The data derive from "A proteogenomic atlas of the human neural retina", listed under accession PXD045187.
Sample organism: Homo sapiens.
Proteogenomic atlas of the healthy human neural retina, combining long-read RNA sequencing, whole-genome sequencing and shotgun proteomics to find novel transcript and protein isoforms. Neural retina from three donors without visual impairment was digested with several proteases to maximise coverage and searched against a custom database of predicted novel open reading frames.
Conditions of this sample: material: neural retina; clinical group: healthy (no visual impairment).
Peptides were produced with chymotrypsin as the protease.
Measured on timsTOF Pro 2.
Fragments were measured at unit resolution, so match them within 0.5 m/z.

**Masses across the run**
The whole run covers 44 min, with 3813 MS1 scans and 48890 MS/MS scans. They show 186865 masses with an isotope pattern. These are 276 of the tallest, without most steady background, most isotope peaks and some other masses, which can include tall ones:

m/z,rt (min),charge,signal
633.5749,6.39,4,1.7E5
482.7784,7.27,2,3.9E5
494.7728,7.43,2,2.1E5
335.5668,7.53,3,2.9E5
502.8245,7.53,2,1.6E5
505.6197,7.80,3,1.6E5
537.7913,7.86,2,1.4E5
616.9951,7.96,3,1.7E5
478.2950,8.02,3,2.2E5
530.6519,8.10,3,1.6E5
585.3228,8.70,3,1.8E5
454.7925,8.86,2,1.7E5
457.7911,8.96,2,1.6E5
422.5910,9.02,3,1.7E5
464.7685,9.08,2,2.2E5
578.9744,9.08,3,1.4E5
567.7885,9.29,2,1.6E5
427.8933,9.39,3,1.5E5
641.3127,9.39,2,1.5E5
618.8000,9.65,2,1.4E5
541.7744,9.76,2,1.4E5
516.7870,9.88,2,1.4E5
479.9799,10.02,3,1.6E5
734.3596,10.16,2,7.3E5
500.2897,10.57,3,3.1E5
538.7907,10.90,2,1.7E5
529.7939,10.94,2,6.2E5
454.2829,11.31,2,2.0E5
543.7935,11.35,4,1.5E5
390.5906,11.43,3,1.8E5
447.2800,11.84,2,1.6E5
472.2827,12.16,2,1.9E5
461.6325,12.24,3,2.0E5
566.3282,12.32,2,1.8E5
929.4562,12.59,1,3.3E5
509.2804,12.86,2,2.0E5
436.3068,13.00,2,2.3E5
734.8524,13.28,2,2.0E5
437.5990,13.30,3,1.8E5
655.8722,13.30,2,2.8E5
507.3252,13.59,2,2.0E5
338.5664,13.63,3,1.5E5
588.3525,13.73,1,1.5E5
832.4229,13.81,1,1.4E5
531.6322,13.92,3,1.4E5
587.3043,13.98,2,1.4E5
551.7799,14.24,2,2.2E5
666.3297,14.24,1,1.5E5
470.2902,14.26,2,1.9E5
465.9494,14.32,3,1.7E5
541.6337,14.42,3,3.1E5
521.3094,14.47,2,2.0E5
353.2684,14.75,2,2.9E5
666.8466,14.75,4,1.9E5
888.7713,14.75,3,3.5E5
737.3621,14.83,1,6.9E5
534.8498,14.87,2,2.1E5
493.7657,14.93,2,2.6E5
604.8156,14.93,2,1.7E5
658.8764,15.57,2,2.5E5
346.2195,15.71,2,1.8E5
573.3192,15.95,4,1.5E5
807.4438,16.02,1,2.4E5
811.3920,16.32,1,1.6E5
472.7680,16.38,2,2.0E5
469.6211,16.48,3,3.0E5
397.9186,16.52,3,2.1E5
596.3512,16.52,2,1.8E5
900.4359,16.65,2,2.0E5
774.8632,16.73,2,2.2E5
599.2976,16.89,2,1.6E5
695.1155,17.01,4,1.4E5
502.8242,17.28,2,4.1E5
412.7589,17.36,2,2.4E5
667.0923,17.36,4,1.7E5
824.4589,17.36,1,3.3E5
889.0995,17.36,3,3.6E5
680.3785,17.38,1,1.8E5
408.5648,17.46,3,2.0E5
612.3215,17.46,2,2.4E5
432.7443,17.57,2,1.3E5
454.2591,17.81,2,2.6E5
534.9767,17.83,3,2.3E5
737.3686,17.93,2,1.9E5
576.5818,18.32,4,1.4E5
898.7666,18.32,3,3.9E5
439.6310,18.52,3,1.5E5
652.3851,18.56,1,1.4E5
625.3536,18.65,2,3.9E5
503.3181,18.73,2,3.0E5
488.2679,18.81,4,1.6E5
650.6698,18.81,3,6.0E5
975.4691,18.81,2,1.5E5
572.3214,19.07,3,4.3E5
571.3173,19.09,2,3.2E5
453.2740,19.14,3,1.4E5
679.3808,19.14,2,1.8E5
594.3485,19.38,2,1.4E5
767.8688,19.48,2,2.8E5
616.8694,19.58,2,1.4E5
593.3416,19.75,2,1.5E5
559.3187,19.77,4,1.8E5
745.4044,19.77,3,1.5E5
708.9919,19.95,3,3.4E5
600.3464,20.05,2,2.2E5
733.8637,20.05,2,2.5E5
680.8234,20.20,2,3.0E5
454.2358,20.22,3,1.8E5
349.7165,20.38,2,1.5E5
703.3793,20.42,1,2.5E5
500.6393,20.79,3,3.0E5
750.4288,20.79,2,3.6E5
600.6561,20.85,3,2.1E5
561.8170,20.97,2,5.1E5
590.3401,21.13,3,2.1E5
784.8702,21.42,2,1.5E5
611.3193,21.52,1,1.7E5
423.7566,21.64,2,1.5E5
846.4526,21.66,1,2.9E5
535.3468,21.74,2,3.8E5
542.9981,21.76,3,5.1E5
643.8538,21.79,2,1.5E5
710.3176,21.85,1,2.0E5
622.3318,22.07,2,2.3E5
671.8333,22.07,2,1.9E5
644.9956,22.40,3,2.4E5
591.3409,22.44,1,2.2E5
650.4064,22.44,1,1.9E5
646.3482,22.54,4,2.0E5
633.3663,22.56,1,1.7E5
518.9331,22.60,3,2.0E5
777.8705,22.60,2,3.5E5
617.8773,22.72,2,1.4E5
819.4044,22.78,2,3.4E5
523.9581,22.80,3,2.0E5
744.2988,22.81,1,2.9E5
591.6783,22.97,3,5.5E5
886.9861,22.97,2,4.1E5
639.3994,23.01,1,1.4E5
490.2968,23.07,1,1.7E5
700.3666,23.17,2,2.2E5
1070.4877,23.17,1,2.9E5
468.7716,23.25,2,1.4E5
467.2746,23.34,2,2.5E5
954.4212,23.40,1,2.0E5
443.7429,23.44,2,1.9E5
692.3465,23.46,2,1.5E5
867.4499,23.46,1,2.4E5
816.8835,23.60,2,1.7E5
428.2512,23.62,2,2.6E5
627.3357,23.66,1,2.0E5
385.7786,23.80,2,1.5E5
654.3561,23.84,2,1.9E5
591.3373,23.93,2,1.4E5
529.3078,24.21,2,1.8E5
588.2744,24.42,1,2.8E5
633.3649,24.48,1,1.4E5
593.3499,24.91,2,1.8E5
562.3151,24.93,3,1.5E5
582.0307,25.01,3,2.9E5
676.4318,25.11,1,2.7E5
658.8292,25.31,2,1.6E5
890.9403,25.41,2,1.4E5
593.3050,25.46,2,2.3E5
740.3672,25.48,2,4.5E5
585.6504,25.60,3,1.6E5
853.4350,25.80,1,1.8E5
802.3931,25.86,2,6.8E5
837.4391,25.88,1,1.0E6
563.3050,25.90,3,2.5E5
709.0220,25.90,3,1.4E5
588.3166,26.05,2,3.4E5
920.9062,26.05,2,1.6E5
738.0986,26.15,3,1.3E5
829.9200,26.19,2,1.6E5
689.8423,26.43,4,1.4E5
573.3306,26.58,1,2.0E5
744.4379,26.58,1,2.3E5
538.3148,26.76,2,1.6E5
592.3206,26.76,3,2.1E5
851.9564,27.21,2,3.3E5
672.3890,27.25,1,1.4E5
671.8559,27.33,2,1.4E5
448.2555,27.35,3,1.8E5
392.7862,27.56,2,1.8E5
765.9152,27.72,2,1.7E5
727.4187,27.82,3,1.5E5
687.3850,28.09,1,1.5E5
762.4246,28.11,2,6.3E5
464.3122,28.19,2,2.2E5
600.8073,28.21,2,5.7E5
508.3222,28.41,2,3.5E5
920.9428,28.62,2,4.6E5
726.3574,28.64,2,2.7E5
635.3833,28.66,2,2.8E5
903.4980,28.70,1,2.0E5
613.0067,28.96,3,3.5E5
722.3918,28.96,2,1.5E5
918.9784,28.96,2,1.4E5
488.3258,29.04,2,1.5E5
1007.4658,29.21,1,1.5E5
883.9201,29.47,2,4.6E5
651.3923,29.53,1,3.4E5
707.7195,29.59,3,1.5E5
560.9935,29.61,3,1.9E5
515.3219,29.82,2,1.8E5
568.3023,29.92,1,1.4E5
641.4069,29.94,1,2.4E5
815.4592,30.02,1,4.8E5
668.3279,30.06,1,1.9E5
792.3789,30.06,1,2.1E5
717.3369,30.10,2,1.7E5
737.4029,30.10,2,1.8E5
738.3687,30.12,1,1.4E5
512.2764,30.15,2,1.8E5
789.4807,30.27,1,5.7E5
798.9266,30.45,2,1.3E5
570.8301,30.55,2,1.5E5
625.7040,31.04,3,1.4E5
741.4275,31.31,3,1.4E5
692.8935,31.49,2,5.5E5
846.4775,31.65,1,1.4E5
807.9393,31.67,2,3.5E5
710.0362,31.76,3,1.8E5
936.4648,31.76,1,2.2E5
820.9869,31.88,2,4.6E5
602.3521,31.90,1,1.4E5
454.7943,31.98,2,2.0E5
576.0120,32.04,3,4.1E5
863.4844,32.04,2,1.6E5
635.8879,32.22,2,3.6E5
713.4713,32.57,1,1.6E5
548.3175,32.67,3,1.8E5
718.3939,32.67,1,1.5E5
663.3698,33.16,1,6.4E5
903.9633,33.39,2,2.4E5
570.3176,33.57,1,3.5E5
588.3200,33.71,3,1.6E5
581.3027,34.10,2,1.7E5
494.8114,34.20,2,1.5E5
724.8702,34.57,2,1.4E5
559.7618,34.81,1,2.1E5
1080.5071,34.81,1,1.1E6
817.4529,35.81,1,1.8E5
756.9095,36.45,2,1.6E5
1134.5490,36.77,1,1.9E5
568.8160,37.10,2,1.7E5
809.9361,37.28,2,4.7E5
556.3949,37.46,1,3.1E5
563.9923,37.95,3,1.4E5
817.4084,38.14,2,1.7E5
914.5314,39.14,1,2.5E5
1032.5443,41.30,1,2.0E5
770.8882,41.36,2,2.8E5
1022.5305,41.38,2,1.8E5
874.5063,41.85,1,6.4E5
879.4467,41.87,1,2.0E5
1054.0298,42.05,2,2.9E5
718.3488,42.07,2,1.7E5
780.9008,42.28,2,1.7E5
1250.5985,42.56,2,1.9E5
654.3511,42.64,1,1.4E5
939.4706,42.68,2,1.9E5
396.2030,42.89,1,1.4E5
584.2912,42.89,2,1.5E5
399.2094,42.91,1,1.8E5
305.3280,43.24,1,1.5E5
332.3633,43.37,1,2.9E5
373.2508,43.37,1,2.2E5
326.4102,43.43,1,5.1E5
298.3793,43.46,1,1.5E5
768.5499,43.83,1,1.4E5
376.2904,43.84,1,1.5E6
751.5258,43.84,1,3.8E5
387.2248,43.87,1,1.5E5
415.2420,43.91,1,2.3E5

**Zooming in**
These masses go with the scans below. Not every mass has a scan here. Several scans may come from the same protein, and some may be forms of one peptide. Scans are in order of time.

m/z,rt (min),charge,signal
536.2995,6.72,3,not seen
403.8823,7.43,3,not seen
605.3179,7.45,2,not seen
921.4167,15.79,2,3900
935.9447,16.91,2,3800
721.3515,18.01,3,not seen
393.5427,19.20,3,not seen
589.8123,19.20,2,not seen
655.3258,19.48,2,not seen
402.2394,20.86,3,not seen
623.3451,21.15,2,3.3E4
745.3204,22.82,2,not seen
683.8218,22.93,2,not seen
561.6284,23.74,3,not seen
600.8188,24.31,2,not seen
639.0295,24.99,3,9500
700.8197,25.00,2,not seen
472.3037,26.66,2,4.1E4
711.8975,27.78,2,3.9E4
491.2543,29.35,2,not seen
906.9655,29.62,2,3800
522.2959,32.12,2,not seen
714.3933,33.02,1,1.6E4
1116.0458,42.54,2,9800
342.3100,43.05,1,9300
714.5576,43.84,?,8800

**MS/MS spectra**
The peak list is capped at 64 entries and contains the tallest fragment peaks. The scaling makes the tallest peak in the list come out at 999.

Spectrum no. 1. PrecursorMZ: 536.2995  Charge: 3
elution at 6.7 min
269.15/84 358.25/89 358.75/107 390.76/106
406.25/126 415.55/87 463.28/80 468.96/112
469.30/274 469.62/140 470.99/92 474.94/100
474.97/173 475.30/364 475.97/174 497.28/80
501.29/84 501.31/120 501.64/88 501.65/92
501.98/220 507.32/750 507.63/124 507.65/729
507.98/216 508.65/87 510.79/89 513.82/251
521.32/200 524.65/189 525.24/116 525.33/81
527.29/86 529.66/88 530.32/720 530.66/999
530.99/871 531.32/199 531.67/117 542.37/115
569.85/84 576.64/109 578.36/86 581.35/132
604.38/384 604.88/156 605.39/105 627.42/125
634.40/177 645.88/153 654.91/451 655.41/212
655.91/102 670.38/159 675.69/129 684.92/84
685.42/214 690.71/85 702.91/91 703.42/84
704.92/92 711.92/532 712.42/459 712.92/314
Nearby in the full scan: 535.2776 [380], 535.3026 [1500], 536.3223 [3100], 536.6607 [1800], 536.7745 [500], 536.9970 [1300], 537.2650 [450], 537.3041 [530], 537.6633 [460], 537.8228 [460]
Peak assignments:
ion	m/z
y5	581.35
y7(2+)	390.76
y11(2+)	604.38
y12(2+)	654.91
y13(2+)	711.92
y13(3+)	475.30
y14(3+)	507.32
b10(2+)	513.82
b12(2+)	634.40
b13(2+)	684.92
p-18(3+)	530.66
Likeliest peptide: SPNTGKKNAKIKTGY - very high, 99%
Source protein: Non-selective voltage-gated ion channel VDAC1 (VDAC1, P21796)

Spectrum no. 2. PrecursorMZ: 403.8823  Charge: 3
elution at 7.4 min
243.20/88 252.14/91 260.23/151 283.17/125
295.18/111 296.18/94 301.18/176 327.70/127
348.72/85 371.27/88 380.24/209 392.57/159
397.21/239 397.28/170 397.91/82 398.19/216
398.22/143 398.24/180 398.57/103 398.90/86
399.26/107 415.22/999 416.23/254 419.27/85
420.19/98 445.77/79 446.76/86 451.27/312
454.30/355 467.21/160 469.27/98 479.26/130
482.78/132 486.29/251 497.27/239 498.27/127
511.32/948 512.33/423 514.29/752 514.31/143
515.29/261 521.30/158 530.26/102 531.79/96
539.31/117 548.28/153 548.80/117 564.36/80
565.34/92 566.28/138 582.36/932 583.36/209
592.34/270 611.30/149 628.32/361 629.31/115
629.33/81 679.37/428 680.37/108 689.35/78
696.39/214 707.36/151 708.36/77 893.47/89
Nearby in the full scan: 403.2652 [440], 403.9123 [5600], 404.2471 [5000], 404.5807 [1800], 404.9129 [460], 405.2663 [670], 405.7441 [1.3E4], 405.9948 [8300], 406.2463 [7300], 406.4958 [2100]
Peak assignments:
ion	m/z
y2	260.23
y3	397.28
y4	454.30
y5	511.32
y6	582.36
y7	696.39
y7(2+)	348.72
y11(2+)	548.28
b3	301.18
b4	415.22
b5	514.29
b6	628.32
y2-17	243.20
y3-17	380.24
b5-17	497.27
a5	486.29
b4 isotope	416.23
y5 isotope	512.33
y6 isotope	583.36
b6 isotope	629.31
Likeliest peptide: DGKNVNAGGHKL - very high, 99%
Source protein: Non-selective voltage-gated ion channel VDAC1 (VDAC1, P21796)

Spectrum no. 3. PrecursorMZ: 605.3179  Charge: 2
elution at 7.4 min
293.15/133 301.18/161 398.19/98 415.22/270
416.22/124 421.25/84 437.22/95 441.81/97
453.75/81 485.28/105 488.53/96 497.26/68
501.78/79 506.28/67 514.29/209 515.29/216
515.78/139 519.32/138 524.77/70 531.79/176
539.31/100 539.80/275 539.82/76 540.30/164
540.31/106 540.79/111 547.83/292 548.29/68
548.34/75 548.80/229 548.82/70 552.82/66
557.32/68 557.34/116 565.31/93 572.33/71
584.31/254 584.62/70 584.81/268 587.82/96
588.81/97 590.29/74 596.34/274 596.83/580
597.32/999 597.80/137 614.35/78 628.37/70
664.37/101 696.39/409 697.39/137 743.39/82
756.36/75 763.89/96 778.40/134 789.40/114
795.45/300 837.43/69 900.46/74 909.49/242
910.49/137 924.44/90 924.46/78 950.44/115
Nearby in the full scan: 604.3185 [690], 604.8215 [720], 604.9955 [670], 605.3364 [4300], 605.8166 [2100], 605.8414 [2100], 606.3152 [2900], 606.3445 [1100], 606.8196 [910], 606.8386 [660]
Same neutral mass as scan 2, at another charge and at about the same time. The peaks in common include scan 2's b3, b4, b5, b6, y7 and y11(2+).
Peak assignments:
ion	m/z
y7	696.39
y8	795.45
y9	909.49
y10(2+)	519.32
y11(2+)	547.83
b3	301.18
b4	415.22
b5	514.29
b6	628.37
b8	756.36
b10	950.44
y4-17	437.22
y6-17	565.31
y8-17	778.40
b4-17	398.19
b5-17	497.26
p-18(2+)	596.34
y7 isotope	697.39
y9 isotope	910.49
Likeliest peptide: DGKNVNAGGHKL - very high, 99%
Source protein: Non-selective voltage-gated ion channel VDAC1 (VDAC1, P21796)

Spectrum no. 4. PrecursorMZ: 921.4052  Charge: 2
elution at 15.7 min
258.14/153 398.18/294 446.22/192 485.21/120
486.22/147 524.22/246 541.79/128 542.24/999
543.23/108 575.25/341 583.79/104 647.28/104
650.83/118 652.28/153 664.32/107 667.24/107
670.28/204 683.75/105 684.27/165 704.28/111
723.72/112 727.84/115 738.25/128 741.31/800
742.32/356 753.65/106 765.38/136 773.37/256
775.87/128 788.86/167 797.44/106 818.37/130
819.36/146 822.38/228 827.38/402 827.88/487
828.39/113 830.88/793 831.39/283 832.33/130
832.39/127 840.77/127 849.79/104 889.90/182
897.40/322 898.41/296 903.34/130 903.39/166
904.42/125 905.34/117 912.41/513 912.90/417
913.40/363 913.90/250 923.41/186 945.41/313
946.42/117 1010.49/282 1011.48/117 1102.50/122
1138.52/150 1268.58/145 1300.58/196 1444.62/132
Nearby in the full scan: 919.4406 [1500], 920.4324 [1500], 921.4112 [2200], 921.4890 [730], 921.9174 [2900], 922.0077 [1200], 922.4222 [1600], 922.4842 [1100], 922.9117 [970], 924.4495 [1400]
Peak assignments:
ion	m/z
y3	398.18
y4	485.21
y5	542.24
y6	670.28
y7	741.31
y8	897.40
y9	1010.49
y10	1138.52
y14(2+)	827.38
b4	446.22
b5	575.25
b6	704.28
b7	832.33
b8	945.41
b11	1300.58
b11(2+)	650.83
b13	1444.62
b14(2+)	773.37
b15(2+)	830.88
y5-18	524.22
y6-18	652.28
p-18(2+)	912.41
y5 isotope	543.23
y7 isotope	742.32
b8 isotope	946.42
y9 isotope	1011.48
Likeliest peptide: STQEEEQLRAQGSTDY - very high, 99%
Source protein: Phytanoyl-CoA dioxygenase domain-containing protein 1 (PHYHD1, Q5SRE7)

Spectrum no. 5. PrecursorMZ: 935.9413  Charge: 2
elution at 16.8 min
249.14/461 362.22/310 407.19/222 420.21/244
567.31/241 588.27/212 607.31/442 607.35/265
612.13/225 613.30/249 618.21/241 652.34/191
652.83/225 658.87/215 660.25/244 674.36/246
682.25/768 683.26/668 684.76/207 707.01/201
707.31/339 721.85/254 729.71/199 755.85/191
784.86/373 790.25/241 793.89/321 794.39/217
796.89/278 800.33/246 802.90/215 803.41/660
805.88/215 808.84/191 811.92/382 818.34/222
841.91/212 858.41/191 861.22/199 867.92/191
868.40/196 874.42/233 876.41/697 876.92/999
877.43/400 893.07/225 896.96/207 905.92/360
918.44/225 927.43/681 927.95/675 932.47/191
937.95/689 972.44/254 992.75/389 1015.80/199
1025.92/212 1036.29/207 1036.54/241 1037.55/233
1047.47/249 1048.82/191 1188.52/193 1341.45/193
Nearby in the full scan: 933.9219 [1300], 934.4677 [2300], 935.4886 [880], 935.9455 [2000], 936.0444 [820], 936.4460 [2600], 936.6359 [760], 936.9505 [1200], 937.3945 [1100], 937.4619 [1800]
Peak assignments:
ion	m/z
y2	249.14
y3	362.22
y6	607.31
y10	1036.54
y17(2+)	841.91
b5	420.21
b17(2+)	811.92
b7-17	588.27
b9-17	818.34
b18(2+) or y18-18(2+)	876.41
b10-18 or y9-17	918.44
p-18(2+)	927.43
Likeliest peptide: TSSGSANTETTKVTGSLET - very high, 99%
Source protein: Non-selective voltage-gated ion channel VDAC1 (VDAC1, P21796)

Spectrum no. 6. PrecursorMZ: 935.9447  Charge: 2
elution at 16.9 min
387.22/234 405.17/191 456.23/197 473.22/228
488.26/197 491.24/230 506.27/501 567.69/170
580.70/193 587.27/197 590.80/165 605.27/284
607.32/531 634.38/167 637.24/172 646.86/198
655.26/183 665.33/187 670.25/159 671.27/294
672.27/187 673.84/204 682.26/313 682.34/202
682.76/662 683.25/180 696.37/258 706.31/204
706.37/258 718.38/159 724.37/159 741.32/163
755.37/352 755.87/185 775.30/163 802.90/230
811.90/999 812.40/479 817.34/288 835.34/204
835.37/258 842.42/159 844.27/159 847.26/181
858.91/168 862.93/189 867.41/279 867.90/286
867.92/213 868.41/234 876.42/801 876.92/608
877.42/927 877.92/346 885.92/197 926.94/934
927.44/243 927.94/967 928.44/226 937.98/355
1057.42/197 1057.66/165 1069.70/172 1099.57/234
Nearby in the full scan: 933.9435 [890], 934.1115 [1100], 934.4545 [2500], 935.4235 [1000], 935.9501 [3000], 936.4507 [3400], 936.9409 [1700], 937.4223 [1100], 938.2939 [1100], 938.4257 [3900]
Peak assignments:
ion	m/z
y5	506.27
y6	607.32
b6	491.24
b7	605.27
b9	835.37
b16(2+)	755.37
b17(2+)	811.90
y5-18	488.26
b6-18	473.22
b7-18	587.27
b9-18	817.34
b8 or y7	706.31
b18(2+) or y18-18(2+)	876.42
p-18(2+)	926.94
Likeliest peptide: TSSGSANTETTKVTGSLET - very high, 99%
Source protein: Non-selective voltage-gated ion channel VDAC1 (VDAC1, P21796)

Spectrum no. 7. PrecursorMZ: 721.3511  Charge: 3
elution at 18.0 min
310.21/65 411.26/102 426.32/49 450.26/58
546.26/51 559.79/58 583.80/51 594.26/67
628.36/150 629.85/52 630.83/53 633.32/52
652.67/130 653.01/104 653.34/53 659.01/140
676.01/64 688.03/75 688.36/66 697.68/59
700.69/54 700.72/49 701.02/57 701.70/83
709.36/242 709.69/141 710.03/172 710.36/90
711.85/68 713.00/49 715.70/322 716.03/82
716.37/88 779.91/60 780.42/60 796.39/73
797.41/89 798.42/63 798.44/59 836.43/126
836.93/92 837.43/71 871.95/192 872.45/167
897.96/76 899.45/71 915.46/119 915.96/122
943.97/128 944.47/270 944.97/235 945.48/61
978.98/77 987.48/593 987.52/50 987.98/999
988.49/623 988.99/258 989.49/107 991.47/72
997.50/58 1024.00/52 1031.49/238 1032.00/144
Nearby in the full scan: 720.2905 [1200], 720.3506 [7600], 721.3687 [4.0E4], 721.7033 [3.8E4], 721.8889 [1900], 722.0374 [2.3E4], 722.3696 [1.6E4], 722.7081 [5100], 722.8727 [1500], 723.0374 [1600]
Peak assignments:
ion	m/z
y2	310.21
y3	411.26
y5	653.34
y7	797.41
y9	997.50
y15(2+)	836.43
y16(2+)	871.95
y17(2+)	915.46
y18(2+)	943.97
y19(2+)	987.98
y19(3+)	659.01
y20(2+)	1031.49
b15(2+)	711.85
y7-17	780.42
b8-18	688.36
p-18(3+)	715.70
Likeliest peptide: TSSGSANTETTKVTGSLETKY - very high, 99%
Source protein: Non-selective voltage-gated ion channel VDAC1 (VDAC1, P21796)

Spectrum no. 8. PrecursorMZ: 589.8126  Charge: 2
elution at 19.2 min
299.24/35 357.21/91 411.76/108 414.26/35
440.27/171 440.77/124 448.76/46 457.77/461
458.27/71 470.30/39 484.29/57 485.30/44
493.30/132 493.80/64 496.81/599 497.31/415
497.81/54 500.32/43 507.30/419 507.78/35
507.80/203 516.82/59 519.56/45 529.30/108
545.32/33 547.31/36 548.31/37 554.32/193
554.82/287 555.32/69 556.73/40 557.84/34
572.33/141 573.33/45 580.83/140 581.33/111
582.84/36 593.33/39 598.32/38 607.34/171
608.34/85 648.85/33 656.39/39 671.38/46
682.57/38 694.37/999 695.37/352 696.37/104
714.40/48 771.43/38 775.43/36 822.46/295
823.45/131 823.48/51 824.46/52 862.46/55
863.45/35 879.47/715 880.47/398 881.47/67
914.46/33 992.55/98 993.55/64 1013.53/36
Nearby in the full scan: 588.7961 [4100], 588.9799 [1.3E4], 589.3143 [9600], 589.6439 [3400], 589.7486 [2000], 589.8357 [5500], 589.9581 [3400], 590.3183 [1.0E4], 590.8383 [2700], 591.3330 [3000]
Peak assignments:
ion	m/z
y5	607.34
y6	694.37
y7	822.46
y7(2+)	411.76
y8	879.47
y8(2+)	440.27
y9	992.55
y9(2+)	496.81
b4	357.21
b5	485.30
b6	572.33
b9	914.46
b9(2+)	457.77
b10	1013.53
b10(2+)	507.30
y8-17	862.46
a8	771.43
b6-18 or y10(2+)	554.32
p-18(2+)	580.83
b6 isotope	573.33
y5 isotope	608.34
y6 isotope	695.37
y7 isotope	823.45
y8-17 isotope	863.45
y8 isotope	880.47
y9 isotope	993.55
Likeliest peptide: ADLGKSARDVF - very high, 99%
Source protein: Non-selective voltage-gated ion channel VDAC1 (VDAC1, P21796)

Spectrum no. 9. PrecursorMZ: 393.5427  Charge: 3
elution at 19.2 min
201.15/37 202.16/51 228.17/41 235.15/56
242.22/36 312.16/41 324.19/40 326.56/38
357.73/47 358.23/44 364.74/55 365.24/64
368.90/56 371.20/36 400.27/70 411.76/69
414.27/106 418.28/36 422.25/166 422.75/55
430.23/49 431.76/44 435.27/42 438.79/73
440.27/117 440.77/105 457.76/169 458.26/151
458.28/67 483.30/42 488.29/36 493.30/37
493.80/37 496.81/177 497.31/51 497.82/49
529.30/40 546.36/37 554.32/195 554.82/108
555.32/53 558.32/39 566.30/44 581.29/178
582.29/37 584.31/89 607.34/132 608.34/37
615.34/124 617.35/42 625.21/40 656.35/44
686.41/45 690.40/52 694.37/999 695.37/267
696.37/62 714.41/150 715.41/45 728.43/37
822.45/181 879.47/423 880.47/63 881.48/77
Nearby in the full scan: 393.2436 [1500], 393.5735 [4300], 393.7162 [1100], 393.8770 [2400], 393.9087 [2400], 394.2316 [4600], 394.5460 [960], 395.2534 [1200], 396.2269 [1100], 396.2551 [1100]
The same neutral mass as scan 8, at another charge and at about the same time. The peaks in common include scan 8's b9(2+), y5, y6, y7, y7(2+), y8, y8(2+) and y9(2+).
Peak assignments:
ion	m/z
y5	607.34
y6	694.37
y7	822.45
y7(2+)	411.76
y8	879.47
y8(2+)	440.27
y9(2+)	496.81
b9(2+)	457.76
y10(2+) or b6-18	554.32
y5 isotope	608.34
y6 isotope	695.37
y8 isotope	880.47
Likeliest peptide: ADLGKSARDVF - very high, 99%
Source protein: Non-selective voltage-gated ion channel VDAC1 (VDAC1, P21796)

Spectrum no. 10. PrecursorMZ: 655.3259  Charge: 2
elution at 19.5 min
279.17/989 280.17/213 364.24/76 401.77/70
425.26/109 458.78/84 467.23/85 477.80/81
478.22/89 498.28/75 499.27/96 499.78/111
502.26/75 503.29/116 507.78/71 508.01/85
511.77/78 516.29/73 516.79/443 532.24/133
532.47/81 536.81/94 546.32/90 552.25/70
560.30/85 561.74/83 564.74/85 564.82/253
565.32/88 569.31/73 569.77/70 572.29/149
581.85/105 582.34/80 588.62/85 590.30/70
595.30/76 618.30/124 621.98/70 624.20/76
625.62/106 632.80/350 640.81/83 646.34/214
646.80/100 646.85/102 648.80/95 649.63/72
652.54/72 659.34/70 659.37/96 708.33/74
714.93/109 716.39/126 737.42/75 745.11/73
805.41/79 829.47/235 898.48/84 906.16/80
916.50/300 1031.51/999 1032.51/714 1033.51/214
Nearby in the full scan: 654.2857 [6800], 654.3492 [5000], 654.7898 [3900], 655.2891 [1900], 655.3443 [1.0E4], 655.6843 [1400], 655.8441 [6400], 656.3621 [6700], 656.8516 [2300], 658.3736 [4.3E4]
Peak assignments:
ion	m/z
y2	279.17
y7	708.33
b4	503.29
b6	659.37
b7	716.39
b8	829.47
b9	916.50
b9(2+)	458.78
b10	1031.51
b10(2+)	516.29
b11(2+)	564.82
b9-18	898.48
p-18(2+)	646.34
b10 isotope	1032.51
Likeliest peptide: KKMDVGGLSDPY - very high, 99%
Source protein: Synaptotagmin-1 (SYT1, P21579) (or a close relative)

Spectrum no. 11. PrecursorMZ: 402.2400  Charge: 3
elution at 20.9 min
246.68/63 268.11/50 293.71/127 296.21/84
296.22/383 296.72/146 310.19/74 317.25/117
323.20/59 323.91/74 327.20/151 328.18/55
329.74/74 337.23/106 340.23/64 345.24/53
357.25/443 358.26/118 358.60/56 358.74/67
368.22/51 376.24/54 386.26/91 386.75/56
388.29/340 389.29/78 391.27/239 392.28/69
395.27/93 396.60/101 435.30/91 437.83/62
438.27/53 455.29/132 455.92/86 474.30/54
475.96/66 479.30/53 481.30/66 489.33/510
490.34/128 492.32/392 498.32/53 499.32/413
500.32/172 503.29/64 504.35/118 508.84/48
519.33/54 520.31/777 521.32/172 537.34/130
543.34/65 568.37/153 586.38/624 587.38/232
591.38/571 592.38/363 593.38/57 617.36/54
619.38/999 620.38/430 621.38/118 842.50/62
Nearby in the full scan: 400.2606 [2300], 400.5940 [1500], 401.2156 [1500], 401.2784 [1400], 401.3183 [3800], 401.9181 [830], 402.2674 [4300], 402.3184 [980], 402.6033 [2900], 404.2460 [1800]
Peak assignments:
ion	m/z
y3	317.25
y4	388.29
y5	489.33
y6	586.38
y6(2+)	293.71
b3	357.25
b4	520.31
b5	619.38
b5(2+)	310.19
b10(2+)	537.34
y6-18	568.37
b3-17	340.23
p-18(3+)	396.60
b3 isotope	358.26
y4 isotope	389.29
y5 isotope	490.34
b4 isotope	521.32
y6 isotope	587.38
b5 isotope	620.38
Likeliest peptide: SLRYVPTAGKL - very high, 99%
Source protein: Synaptotagmin-1 (SYT1, P21579) (or a close relative)

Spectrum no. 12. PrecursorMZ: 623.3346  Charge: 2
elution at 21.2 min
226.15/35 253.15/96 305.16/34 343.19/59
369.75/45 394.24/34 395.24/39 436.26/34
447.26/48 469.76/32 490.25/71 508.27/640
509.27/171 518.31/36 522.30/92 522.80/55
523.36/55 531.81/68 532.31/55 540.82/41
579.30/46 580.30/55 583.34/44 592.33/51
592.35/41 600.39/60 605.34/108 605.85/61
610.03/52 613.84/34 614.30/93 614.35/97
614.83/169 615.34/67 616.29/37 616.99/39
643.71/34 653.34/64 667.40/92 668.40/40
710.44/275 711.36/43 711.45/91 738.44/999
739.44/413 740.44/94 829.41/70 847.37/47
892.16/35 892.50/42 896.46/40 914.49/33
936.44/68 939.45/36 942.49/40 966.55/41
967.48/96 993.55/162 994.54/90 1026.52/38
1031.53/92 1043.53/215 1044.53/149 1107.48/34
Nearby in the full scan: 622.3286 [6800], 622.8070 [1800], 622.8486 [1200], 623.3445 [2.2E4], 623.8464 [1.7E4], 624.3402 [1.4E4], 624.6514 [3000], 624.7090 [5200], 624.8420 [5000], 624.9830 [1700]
Peak assignments:
ion	m/z
y2	253.15
y5	508.27
y6	579.30
b5	523.36
b6	580.30
b7	667.40
b8	738.44
b10	892.50
b11	993.55
y5-18	490.25
a8	710.44
p-18(2+)	614.35
y5 isotope	509.27
b7 isotope	668.40
b8 isotope	739.44
b11 isotope	994.54
Likeliest peptide: VRAPVGSAPGTSF - very high, 99%
Source protein: Phytanoyl-CoA dioxygenase domain-containing protein 1 (PHYHD1, Q5SRE7)

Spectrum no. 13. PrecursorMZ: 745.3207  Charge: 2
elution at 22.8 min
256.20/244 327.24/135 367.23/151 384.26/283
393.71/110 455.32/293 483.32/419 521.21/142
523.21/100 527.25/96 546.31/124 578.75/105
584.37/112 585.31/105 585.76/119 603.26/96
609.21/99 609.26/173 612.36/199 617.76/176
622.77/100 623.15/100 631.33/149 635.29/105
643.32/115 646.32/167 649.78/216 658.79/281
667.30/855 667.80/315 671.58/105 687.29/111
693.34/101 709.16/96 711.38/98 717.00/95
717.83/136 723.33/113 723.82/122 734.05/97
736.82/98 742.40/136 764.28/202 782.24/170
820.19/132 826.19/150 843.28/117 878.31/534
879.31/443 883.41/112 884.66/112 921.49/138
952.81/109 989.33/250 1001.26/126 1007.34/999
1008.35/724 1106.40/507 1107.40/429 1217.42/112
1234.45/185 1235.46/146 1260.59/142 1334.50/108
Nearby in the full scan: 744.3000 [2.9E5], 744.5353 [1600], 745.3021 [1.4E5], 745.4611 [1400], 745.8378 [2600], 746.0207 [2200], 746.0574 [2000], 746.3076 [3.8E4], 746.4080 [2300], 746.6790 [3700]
Peak assignments:
ion	m/z
y4	521.21
y5	635.29
y6	764.28
y7	878.31
y8	1007.34
y9	1106.40
y10	1234.45
y10(2+)	617.76
y11(2+)	667.30
y12(2+)	717.00
b3	256.20
b4	384.26
b5	483.32
b6	612.36
y8-18	989.33
y10-17	1217.42
b4-17	367.23
a5	455.32
a6	584.37
y8 isotope	1008.35
y9 isotope	1107.40
y10 isotope	1235.46
Likeliest peptide: GVVQVENENHCDF - very high, 99%
Source protein: Septin-8 (SEPTIN8, Q92599) (or a close relative)

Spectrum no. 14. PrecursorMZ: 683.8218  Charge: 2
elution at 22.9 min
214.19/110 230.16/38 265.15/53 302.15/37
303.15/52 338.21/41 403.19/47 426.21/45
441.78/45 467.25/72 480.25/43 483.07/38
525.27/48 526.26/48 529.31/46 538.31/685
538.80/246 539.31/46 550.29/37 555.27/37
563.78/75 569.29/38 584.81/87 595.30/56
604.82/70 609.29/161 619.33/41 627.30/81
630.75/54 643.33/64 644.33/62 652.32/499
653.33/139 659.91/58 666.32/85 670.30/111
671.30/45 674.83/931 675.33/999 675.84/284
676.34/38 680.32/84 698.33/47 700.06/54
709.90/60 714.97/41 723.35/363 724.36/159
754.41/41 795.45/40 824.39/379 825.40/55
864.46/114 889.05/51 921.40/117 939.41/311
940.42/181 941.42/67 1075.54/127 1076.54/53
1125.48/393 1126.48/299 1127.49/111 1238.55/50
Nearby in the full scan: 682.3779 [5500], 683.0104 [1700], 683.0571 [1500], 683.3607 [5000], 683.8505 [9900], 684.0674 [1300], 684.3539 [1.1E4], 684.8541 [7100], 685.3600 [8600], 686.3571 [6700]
Peak assignments:
ion	m/z
y2	338.21
y3	467.25
y4	595.30
y5	652.32
y6	723.35
y7	824.39
y8	939.41
y9	1125.48
y10	1238.55
b5	644.33
y8-18	921.40
b4-18	525.27
b5-17	627.30
b6-17	698.33
b7-18	754.41
a2	214.19
p-18(2+)	674.83
y5 isotope	653.33
y6 isotope	724.36
y7 isotope	825.40
y8 isotope	940.42
y9 isotope	1126.48
Likeliest peptide: QIWDTAGQERY - very high, 98%
Source protein: Ras-related protein Rab-11B (RAB11B, Q15907) (or a close relative)

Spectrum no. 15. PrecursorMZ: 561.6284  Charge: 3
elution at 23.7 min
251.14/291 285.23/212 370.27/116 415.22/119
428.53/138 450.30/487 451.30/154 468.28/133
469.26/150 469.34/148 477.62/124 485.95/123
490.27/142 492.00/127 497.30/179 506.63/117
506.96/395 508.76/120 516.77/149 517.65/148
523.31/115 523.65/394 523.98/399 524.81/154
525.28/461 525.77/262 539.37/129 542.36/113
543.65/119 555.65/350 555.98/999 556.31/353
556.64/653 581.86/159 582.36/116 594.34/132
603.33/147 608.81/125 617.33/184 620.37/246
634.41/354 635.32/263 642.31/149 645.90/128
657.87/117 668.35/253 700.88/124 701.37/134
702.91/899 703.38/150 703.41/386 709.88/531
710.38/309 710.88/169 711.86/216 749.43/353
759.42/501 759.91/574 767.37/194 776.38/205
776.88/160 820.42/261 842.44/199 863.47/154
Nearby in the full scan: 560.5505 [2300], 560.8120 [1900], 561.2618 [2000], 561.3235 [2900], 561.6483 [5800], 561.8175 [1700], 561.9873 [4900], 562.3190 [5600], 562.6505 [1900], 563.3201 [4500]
Peak assignments:
ion	m/z
y4	450.30
y6	634.41
y7	749.43
y8	863.47
y13(2+)	702.91
y14(3+)	523.65
b7	820.42
b13(2+)	709.88
b14(2+)	759.42
b14(3+)	506.96
a2	251.14
b9(2+) or y10(2+)	525.28
b5-18 or b11(2+)	617.33
p-18(3+)	555.98
y4 isotope	451.30
Likeliest peptide: DYDKIGKNDAIGKVF - very high, 99%
Source protein: Synaptotagmin-1 (SYT1, P21579)

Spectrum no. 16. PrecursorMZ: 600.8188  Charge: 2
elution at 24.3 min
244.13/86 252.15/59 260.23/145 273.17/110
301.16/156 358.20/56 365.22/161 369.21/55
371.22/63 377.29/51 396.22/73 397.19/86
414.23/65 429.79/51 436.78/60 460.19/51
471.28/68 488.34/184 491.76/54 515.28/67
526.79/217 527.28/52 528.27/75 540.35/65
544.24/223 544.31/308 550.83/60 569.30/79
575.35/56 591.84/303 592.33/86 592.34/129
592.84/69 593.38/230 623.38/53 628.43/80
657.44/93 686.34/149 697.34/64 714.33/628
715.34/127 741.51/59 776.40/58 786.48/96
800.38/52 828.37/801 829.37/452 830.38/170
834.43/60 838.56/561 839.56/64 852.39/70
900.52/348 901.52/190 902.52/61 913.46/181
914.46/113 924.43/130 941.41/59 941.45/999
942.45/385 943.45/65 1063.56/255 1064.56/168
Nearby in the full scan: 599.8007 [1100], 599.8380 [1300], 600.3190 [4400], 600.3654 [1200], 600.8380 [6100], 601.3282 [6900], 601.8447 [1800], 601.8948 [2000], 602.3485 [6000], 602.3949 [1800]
Peak assignments:
ion	m/z
y2	260.23
y6	657.44
y7	786.48
y8	900.52
y9	1063.56
b2	301.16
b4	544.31
b6	714.33
b7	828.37
b8	941.45
b3-18	397.19
b4-17	527.28
b6-17	697.34
b8-17	924.43
a2	273.17
a6	686.34
a7	800.38
a8	913.46
p-18(2+)	591.84
b6 isotope	715.34
b7 isotope	829.37
y8 isotope	901.52
b8 isotope	942.45
y9 isotope	1064.56
Likeliest peptide: HYNEGLNIKL - very high, 99%
Source protein: Protein phosphatase inhibitor 2 family member B (PPP1R2B, Q6NXS1) (or a close relative)

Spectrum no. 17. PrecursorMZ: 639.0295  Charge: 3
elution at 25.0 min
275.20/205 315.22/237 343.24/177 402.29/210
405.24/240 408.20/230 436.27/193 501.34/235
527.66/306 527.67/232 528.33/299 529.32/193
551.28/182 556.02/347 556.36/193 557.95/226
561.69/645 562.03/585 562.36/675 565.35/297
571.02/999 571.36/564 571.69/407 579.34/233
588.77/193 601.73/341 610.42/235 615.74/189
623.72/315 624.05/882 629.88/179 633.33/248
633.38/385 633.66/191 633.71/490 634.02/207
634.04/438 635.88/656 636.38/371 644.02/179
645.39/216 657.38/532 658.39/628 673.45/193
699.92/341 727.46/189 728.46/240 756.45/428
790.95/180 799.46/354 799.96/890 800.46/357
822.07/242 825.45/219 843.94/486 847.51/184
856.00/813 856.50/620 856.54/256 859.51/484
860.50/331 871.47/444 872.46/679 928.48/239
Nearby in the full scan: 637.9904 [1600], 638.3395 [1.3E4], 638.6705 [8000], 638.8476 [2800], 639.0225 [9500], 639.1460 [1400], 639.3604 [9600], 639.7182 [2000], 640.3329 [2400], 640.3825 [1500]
Peak assignments:
ion	m/z
y5	645.39
y7	859.51
y11(2+)	629.88
y15(2+)	872.46
b6	657.38
b7	756.45
b8	871.47
b8(2+)	436.27
b9	928.48
b11(2+)	579.34
b12(2+)	635.88
b13(2+)	699.92
b15(2+)	799.46
b16(2+)	856.00
a7	728.46
p-18(3+)	633.38
y7 isotope	860.50
Likeliest peptide: ATRSIQVDGKTIKAQIW - very high, 99%
Source protein: Ras-related protein Rab-11B (RAB11B, Q15907) (or a close relative)

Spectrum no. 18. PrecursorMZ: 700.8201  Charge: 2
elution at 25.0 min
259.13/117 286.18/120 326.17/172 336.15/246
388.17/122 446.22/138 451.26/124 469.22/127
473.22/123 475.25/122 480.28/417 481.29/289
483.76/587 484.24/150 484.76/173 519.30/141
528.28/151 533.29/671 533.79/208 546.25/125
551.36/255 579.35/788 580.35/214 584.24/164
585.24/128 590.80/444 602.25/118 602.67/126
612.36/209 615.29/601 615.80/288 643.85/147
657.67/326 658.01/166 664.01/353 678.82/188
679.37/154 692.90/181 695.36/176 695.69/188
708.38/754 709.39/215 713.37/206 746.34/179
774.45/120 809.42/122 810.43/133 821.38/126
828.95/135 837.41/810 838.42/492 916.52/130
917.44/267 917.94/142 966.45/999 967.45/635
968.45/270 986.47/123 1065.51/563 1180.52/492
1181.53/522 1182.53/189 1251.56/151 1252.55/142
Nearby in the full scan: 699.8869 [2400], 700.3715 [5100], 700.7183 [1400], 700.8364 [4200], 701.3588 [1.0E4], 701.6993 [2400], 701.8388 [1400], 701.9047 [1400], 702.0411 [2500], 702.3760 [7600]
Peak assignments:
ion	m/z
y3	336.15
b4	480.28
b5	579.35
b6	708.38
b7	837.41
b8	966.45
b8(2+)	483.76
b9	1065.51
b9(2+)	533.29
b10	1180.52
b10(2+)	590.80
b11	1251.56
y5-18	546.25
a5	551.36
a7	809.42
b5 isotope	580.35
b6 isotope	709.39
b7 isotope	838.42
b8 isotope	967.45
b11 isotope	1252.55
Likeliest peptide: HTLQVEEEVDAM - very high, 99%
Source protein: Synaptotagmin-1 (SYT1, P21579)

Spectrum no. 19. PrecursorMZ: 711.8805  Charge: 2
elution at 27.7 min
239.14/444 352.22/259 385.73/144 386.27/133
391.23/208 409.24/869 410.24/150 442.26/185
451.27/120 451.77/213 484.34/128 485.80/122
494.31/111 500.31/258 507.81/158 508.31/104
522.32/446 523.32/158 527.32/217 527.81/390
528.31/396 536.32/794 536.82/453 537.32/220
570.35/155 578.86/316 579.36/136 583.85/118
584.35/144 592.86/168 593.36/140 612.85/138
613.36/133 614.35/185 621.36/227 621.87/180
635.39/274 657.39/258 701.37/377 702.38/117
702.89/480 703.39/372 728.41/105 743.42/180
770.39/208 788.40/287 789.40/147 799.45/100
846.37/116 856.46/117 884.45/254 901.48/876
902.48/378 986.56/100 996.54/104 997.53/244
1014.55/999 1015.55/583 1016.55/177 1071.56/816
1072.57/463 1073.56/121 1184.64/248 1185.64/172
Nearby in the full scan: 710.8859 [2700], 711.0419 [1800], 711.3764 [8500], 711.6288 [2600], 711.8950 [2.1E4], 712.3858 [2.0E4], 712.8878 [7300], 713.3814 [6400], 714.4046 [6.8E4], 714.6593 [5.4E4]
Peak assignments:
ion	m/z
y2	239.14
y3	352.22
y4	409.24
y5	522.32
y6	635.39
b4	386.27
b5	500.31
b6	614.35
b7	701.37
b8	788.40
b9	901.48
b10	1014.55
b11	1071.56
b11(2+)	536.32
b12	1184.64
y4-18	391.23
b8-18	770.39
b9-17	884.45
b10-18	996.54
b10-17	997.53
a10	986.56
p-18(2+)	702.89
y4 isotope	410.24
y5 isotope	523.32
b7 isotope	702.38
b8 isotope	789.40
b9 isotope	902.48
b10 isotope	1015.55
b11 isotope	1072.57
b12 isotope	1185.64
Likeliest peptide: SAKVNNSSLIGLGY - very high, 99%
Source protein: Non-selective voltage-gated ion channel VDAC1 (VDAC1, P21796)

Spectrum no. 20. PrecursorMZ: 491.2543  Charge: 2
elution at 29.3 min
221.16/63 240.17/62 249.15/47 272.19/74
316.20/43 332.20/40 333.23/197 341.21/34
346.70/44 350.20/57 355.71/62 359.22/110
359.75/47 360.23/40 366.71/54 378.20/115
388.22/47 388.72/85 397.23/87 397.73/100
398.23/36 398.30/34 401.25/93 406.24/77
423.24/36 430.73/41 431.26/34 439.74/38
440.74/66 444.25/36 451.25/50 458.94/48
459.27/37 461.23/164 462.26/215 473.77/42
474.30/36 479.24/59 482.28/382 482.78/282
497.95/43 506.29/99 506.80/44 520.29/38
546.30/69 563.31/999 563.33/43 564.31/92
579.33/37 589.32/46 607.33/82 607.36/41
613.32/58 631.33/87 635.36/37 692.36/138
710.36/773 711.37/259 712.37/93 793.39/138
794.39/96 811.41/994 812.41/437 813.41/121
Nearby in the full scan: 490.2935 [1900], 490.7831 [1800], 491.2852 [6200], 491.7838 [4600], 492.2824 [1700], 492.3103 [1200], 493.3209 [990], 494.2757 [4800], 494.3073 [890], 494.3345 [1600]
Peak assignments:
ion	m/z
y2	333.23
y3	462.26
y4	563.31
y5	710.36
y6	811.41
b3	272.19
b5	520.29
y2-17	316.20
y3-18	444.25
y4-17	546.30
y5-18	692.36
y6-18	793.39
y6-18(2+)	397.23
b4-18	401.25
b6-18	631.33
p-18(2+)	482.28
y5 isotope	711.37
y6 isotope	812.41
Likeliest peptide: GLTFTEKW - very high, 99%
Source protein: Non-selective voltage-gated ion channel VDAC1 (VDAC1, P21796) (or a close relative)

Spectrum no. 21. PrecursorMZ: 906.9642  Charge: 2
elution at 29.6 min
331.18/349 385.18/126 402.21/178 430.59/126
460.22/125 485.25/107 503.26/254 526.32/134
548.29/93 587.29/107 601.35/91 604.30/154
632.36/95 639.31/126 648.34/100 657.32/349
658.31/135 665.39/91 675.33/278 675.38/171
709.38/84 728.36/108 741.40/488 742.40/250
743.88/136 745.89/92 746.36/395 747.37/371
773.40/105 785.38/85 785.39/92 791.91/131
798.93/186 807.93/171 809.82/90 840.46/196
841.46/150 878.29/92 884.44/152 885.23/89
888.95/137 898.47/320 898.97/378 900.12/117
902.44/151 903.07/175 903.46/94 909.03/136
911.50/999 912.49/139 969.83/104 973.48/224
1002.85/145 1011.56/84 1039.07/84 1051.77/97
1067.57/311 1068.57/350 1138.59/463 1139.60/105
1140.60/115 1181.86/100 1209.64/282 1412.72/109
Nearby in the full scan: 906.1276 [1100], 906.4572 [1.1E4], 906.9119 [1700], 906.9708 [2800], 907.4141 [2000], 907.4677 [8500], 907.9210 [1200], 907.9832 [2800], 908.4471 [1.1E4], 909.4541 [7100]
Peak assignments:
ion	m/z
y5	526.32
y8	741.40
y9	840.46
y10	911.50
y12	1067.57
y13	1138.59
y14	1209.64
b3	331.18
b4	402.21
b5	503.26
b6	604.30
b7	675.33
b8	746.36
b10	902.44
b11	973.48
b4-17	385.18
b5-18	485.25
b6-17	587.29
b7-18	657.32
b8-18	728.36
b9-18	785.39
b10-18	884.44
y8 isotope	742.40
y10 isotope	912.49
y13 isotope	1139.60
Likeliest peptide: AQMATTAAGVAVGSAVGHTL - very high, 99%
Source protein: Coiled-coil-helix-coiled-coil-helix domain-containing protein 2 (CHCHD2, Q9Y6H1)

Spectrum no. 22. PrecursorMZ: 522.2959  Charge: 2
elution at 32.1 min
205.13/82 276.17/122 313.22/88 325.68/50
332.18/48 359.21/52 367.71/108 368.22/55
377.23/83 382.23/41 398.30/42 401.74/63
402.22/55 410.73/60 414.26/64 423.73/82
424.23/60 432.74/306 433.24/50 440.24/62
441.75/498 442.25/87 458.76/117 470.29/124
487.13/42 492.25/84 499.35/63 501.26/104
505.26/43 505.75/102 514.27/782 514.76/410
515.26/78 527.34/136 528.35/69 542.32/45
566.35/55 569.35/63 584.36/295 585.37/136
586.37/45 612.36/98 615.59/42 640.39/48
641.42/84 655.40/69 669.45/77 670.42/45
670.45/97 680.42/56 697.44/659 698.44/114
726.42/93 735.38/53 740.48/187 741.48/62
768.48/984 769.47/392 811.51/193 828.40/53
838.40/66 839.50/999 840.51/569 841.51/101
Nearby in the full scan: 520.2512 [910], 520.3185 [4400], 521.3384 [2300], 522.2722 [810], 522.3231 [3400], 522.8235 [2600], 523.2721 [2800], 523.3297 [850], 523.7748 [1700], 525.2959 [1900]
Peak assignments:
ion	m/z
y1	205.13
y2	276.17
b4	414.26
b5	527.34
b6	584.36
b7	697.44
b8	768.48
b9	839.50
y4-18	442.25
y6-18	612.36
b6-18	566.35
b7-17	680.42
a7	669.45
a8	740.48
a9	811.51
p-17(2+)	514.27
b6 isotope	585.37
b7 isotope	698.44
b8 isotope	769.47
b9 isotope	840.51
Likeliest peptide: KVADIGLAAW - very high, 98%
Source protein: Adenosylhomocysteinase (AHCY, P23526)

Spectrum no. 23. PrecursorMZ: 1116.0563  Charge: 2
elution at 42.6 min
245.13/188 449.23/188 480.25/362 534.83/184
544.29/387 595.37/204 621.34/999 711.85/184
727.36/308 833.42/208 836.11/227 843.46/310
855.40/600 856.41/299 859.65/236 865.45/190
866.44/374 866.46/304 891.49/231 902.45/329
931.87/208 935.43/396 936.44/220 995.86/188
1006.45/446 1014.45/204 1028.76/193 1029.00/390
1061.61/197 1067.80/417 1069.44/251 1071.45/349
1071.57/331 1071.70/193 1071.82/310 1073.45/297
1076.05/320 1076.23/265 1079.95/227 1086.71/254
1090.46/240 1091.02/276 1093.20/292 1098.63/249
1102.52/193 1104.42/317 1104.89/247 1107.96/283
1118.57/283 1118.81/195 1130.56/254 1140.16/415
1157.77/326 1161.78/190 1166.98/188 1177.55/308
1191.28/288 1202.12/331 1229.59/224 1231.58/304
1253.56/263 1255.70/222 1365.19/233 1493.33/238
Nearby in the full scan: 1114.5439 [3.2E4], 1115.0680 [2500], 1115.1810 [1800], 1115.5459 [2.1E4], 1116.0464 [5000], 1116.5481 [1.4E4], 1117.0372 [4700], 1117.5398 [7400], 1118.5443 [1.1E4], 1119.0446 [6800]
Peak assignments:
ion	m/z
y5	621.34
y7	865.45
b6	727.36
b7	855.40
b11	1253.56
b8-17	935.43
b7 isotope	856.41
b8-17 isotope	936.44
Likeliest peptide: SPENWLQPTAELPFPQLYT - high, 90%
Source protein: Phytanoyl-CoA dioxygenase domain-containing protein 1 (PHYHD1, Q5SRE7)

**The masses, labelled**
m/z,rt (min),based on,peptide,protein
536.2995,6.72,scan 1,SPNTGKKNAKIKTGY,VDAC1
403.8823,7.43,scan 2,DGKNVNAGGHKL,VDAC1
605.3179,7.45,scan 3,DGKNVNAGGHKL,VDAC1
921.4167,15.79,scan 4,STQEEEQLRAQGSTDY,PHYHD1
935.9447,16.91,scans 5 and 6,TSSGSANTETTKVTGSLET,VDAC1
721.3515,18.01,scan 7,TSSGSANTETTKVTGSLETKY,VDAC1
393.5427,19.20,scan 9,ADLGKSARDVF,VDAC1
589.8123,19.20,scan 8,ADLGKSARDVF,VDAC1
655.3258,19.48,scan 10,KKMDVGGLSDPY,SYT1 (or a close relative)
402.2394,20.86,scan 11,SLRYVPTAGKL,SYT1 (or a close relative)
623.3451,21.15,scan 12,VRAPVGSAPGTSF,PHYHD1
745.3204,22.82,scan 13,GVVQVENENHCDF,SEPTIN8 (or a close relative)
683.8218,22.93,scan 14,QIWDTAGQERY,RAB11B (or a close relative)
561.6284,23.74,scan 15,DYDKIGKNDAIGKVF,SYT1
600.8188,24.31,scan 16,HYNEGLNIKL,PPP1R2B (or a close relative)
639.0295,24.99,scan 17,ATRSIQVDGKTIKAQIW,RAB11B (or a close relative)
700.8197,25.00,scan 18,HTLQVEEEVDAM,SYT1
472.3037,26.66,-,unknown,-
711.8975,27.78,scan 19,SAKVNNSSLIGLGY,VDAC1
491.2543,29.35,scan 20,GLTFTEKW,VDAC1 (or a close relative)
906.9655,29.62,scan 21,AQMATTAAGVAVGSAVGHTL,CHCHD2
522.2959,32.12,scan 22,KVADIGLAAW,AHCY
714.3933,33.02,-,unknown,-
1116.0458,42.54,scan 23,SPENWLQPTAELPFPQLYT,PHYHD1
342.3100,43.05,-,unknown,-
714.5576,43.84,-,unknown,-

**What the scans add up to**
- Scans 1, 2, 3, 5, 6, 7, 8, 9, 19 and 20: 7 peptides of Non-selective voltage-gated ion channel VDAC1 (VDAC1, P21796). These scans cover residues 8-18, 42-62, 68-75, 104-118, 234-247 and 264-275 of its 283 residues. 1 of the peptides could also come from a close relative.
- Scans 4, 12 and 23: 3 peptides of Phytanoyl-CoA dioxygenase domain-containing protein 1 (PHYHD1, Q5SRE7). These scans cover residues 54-69, 203-215 and 273-291 of its 291 residues.
- Scans 10, 11, 15 and 18: 4 peptides of Synaptotagmin-1 (SYT1, P21579). These scans cover residues 280-290, 301-312, 364-378 and 406-417 of its 422 residues. 2 of the peptides could also come from a close relative.
- Scans 14 and 17: 2 peptides of Ras-related protein Rab-11B (RAB11B, Q15907). These scans cover residues 49-73 of its 218 residues. Each could also come from a close relative.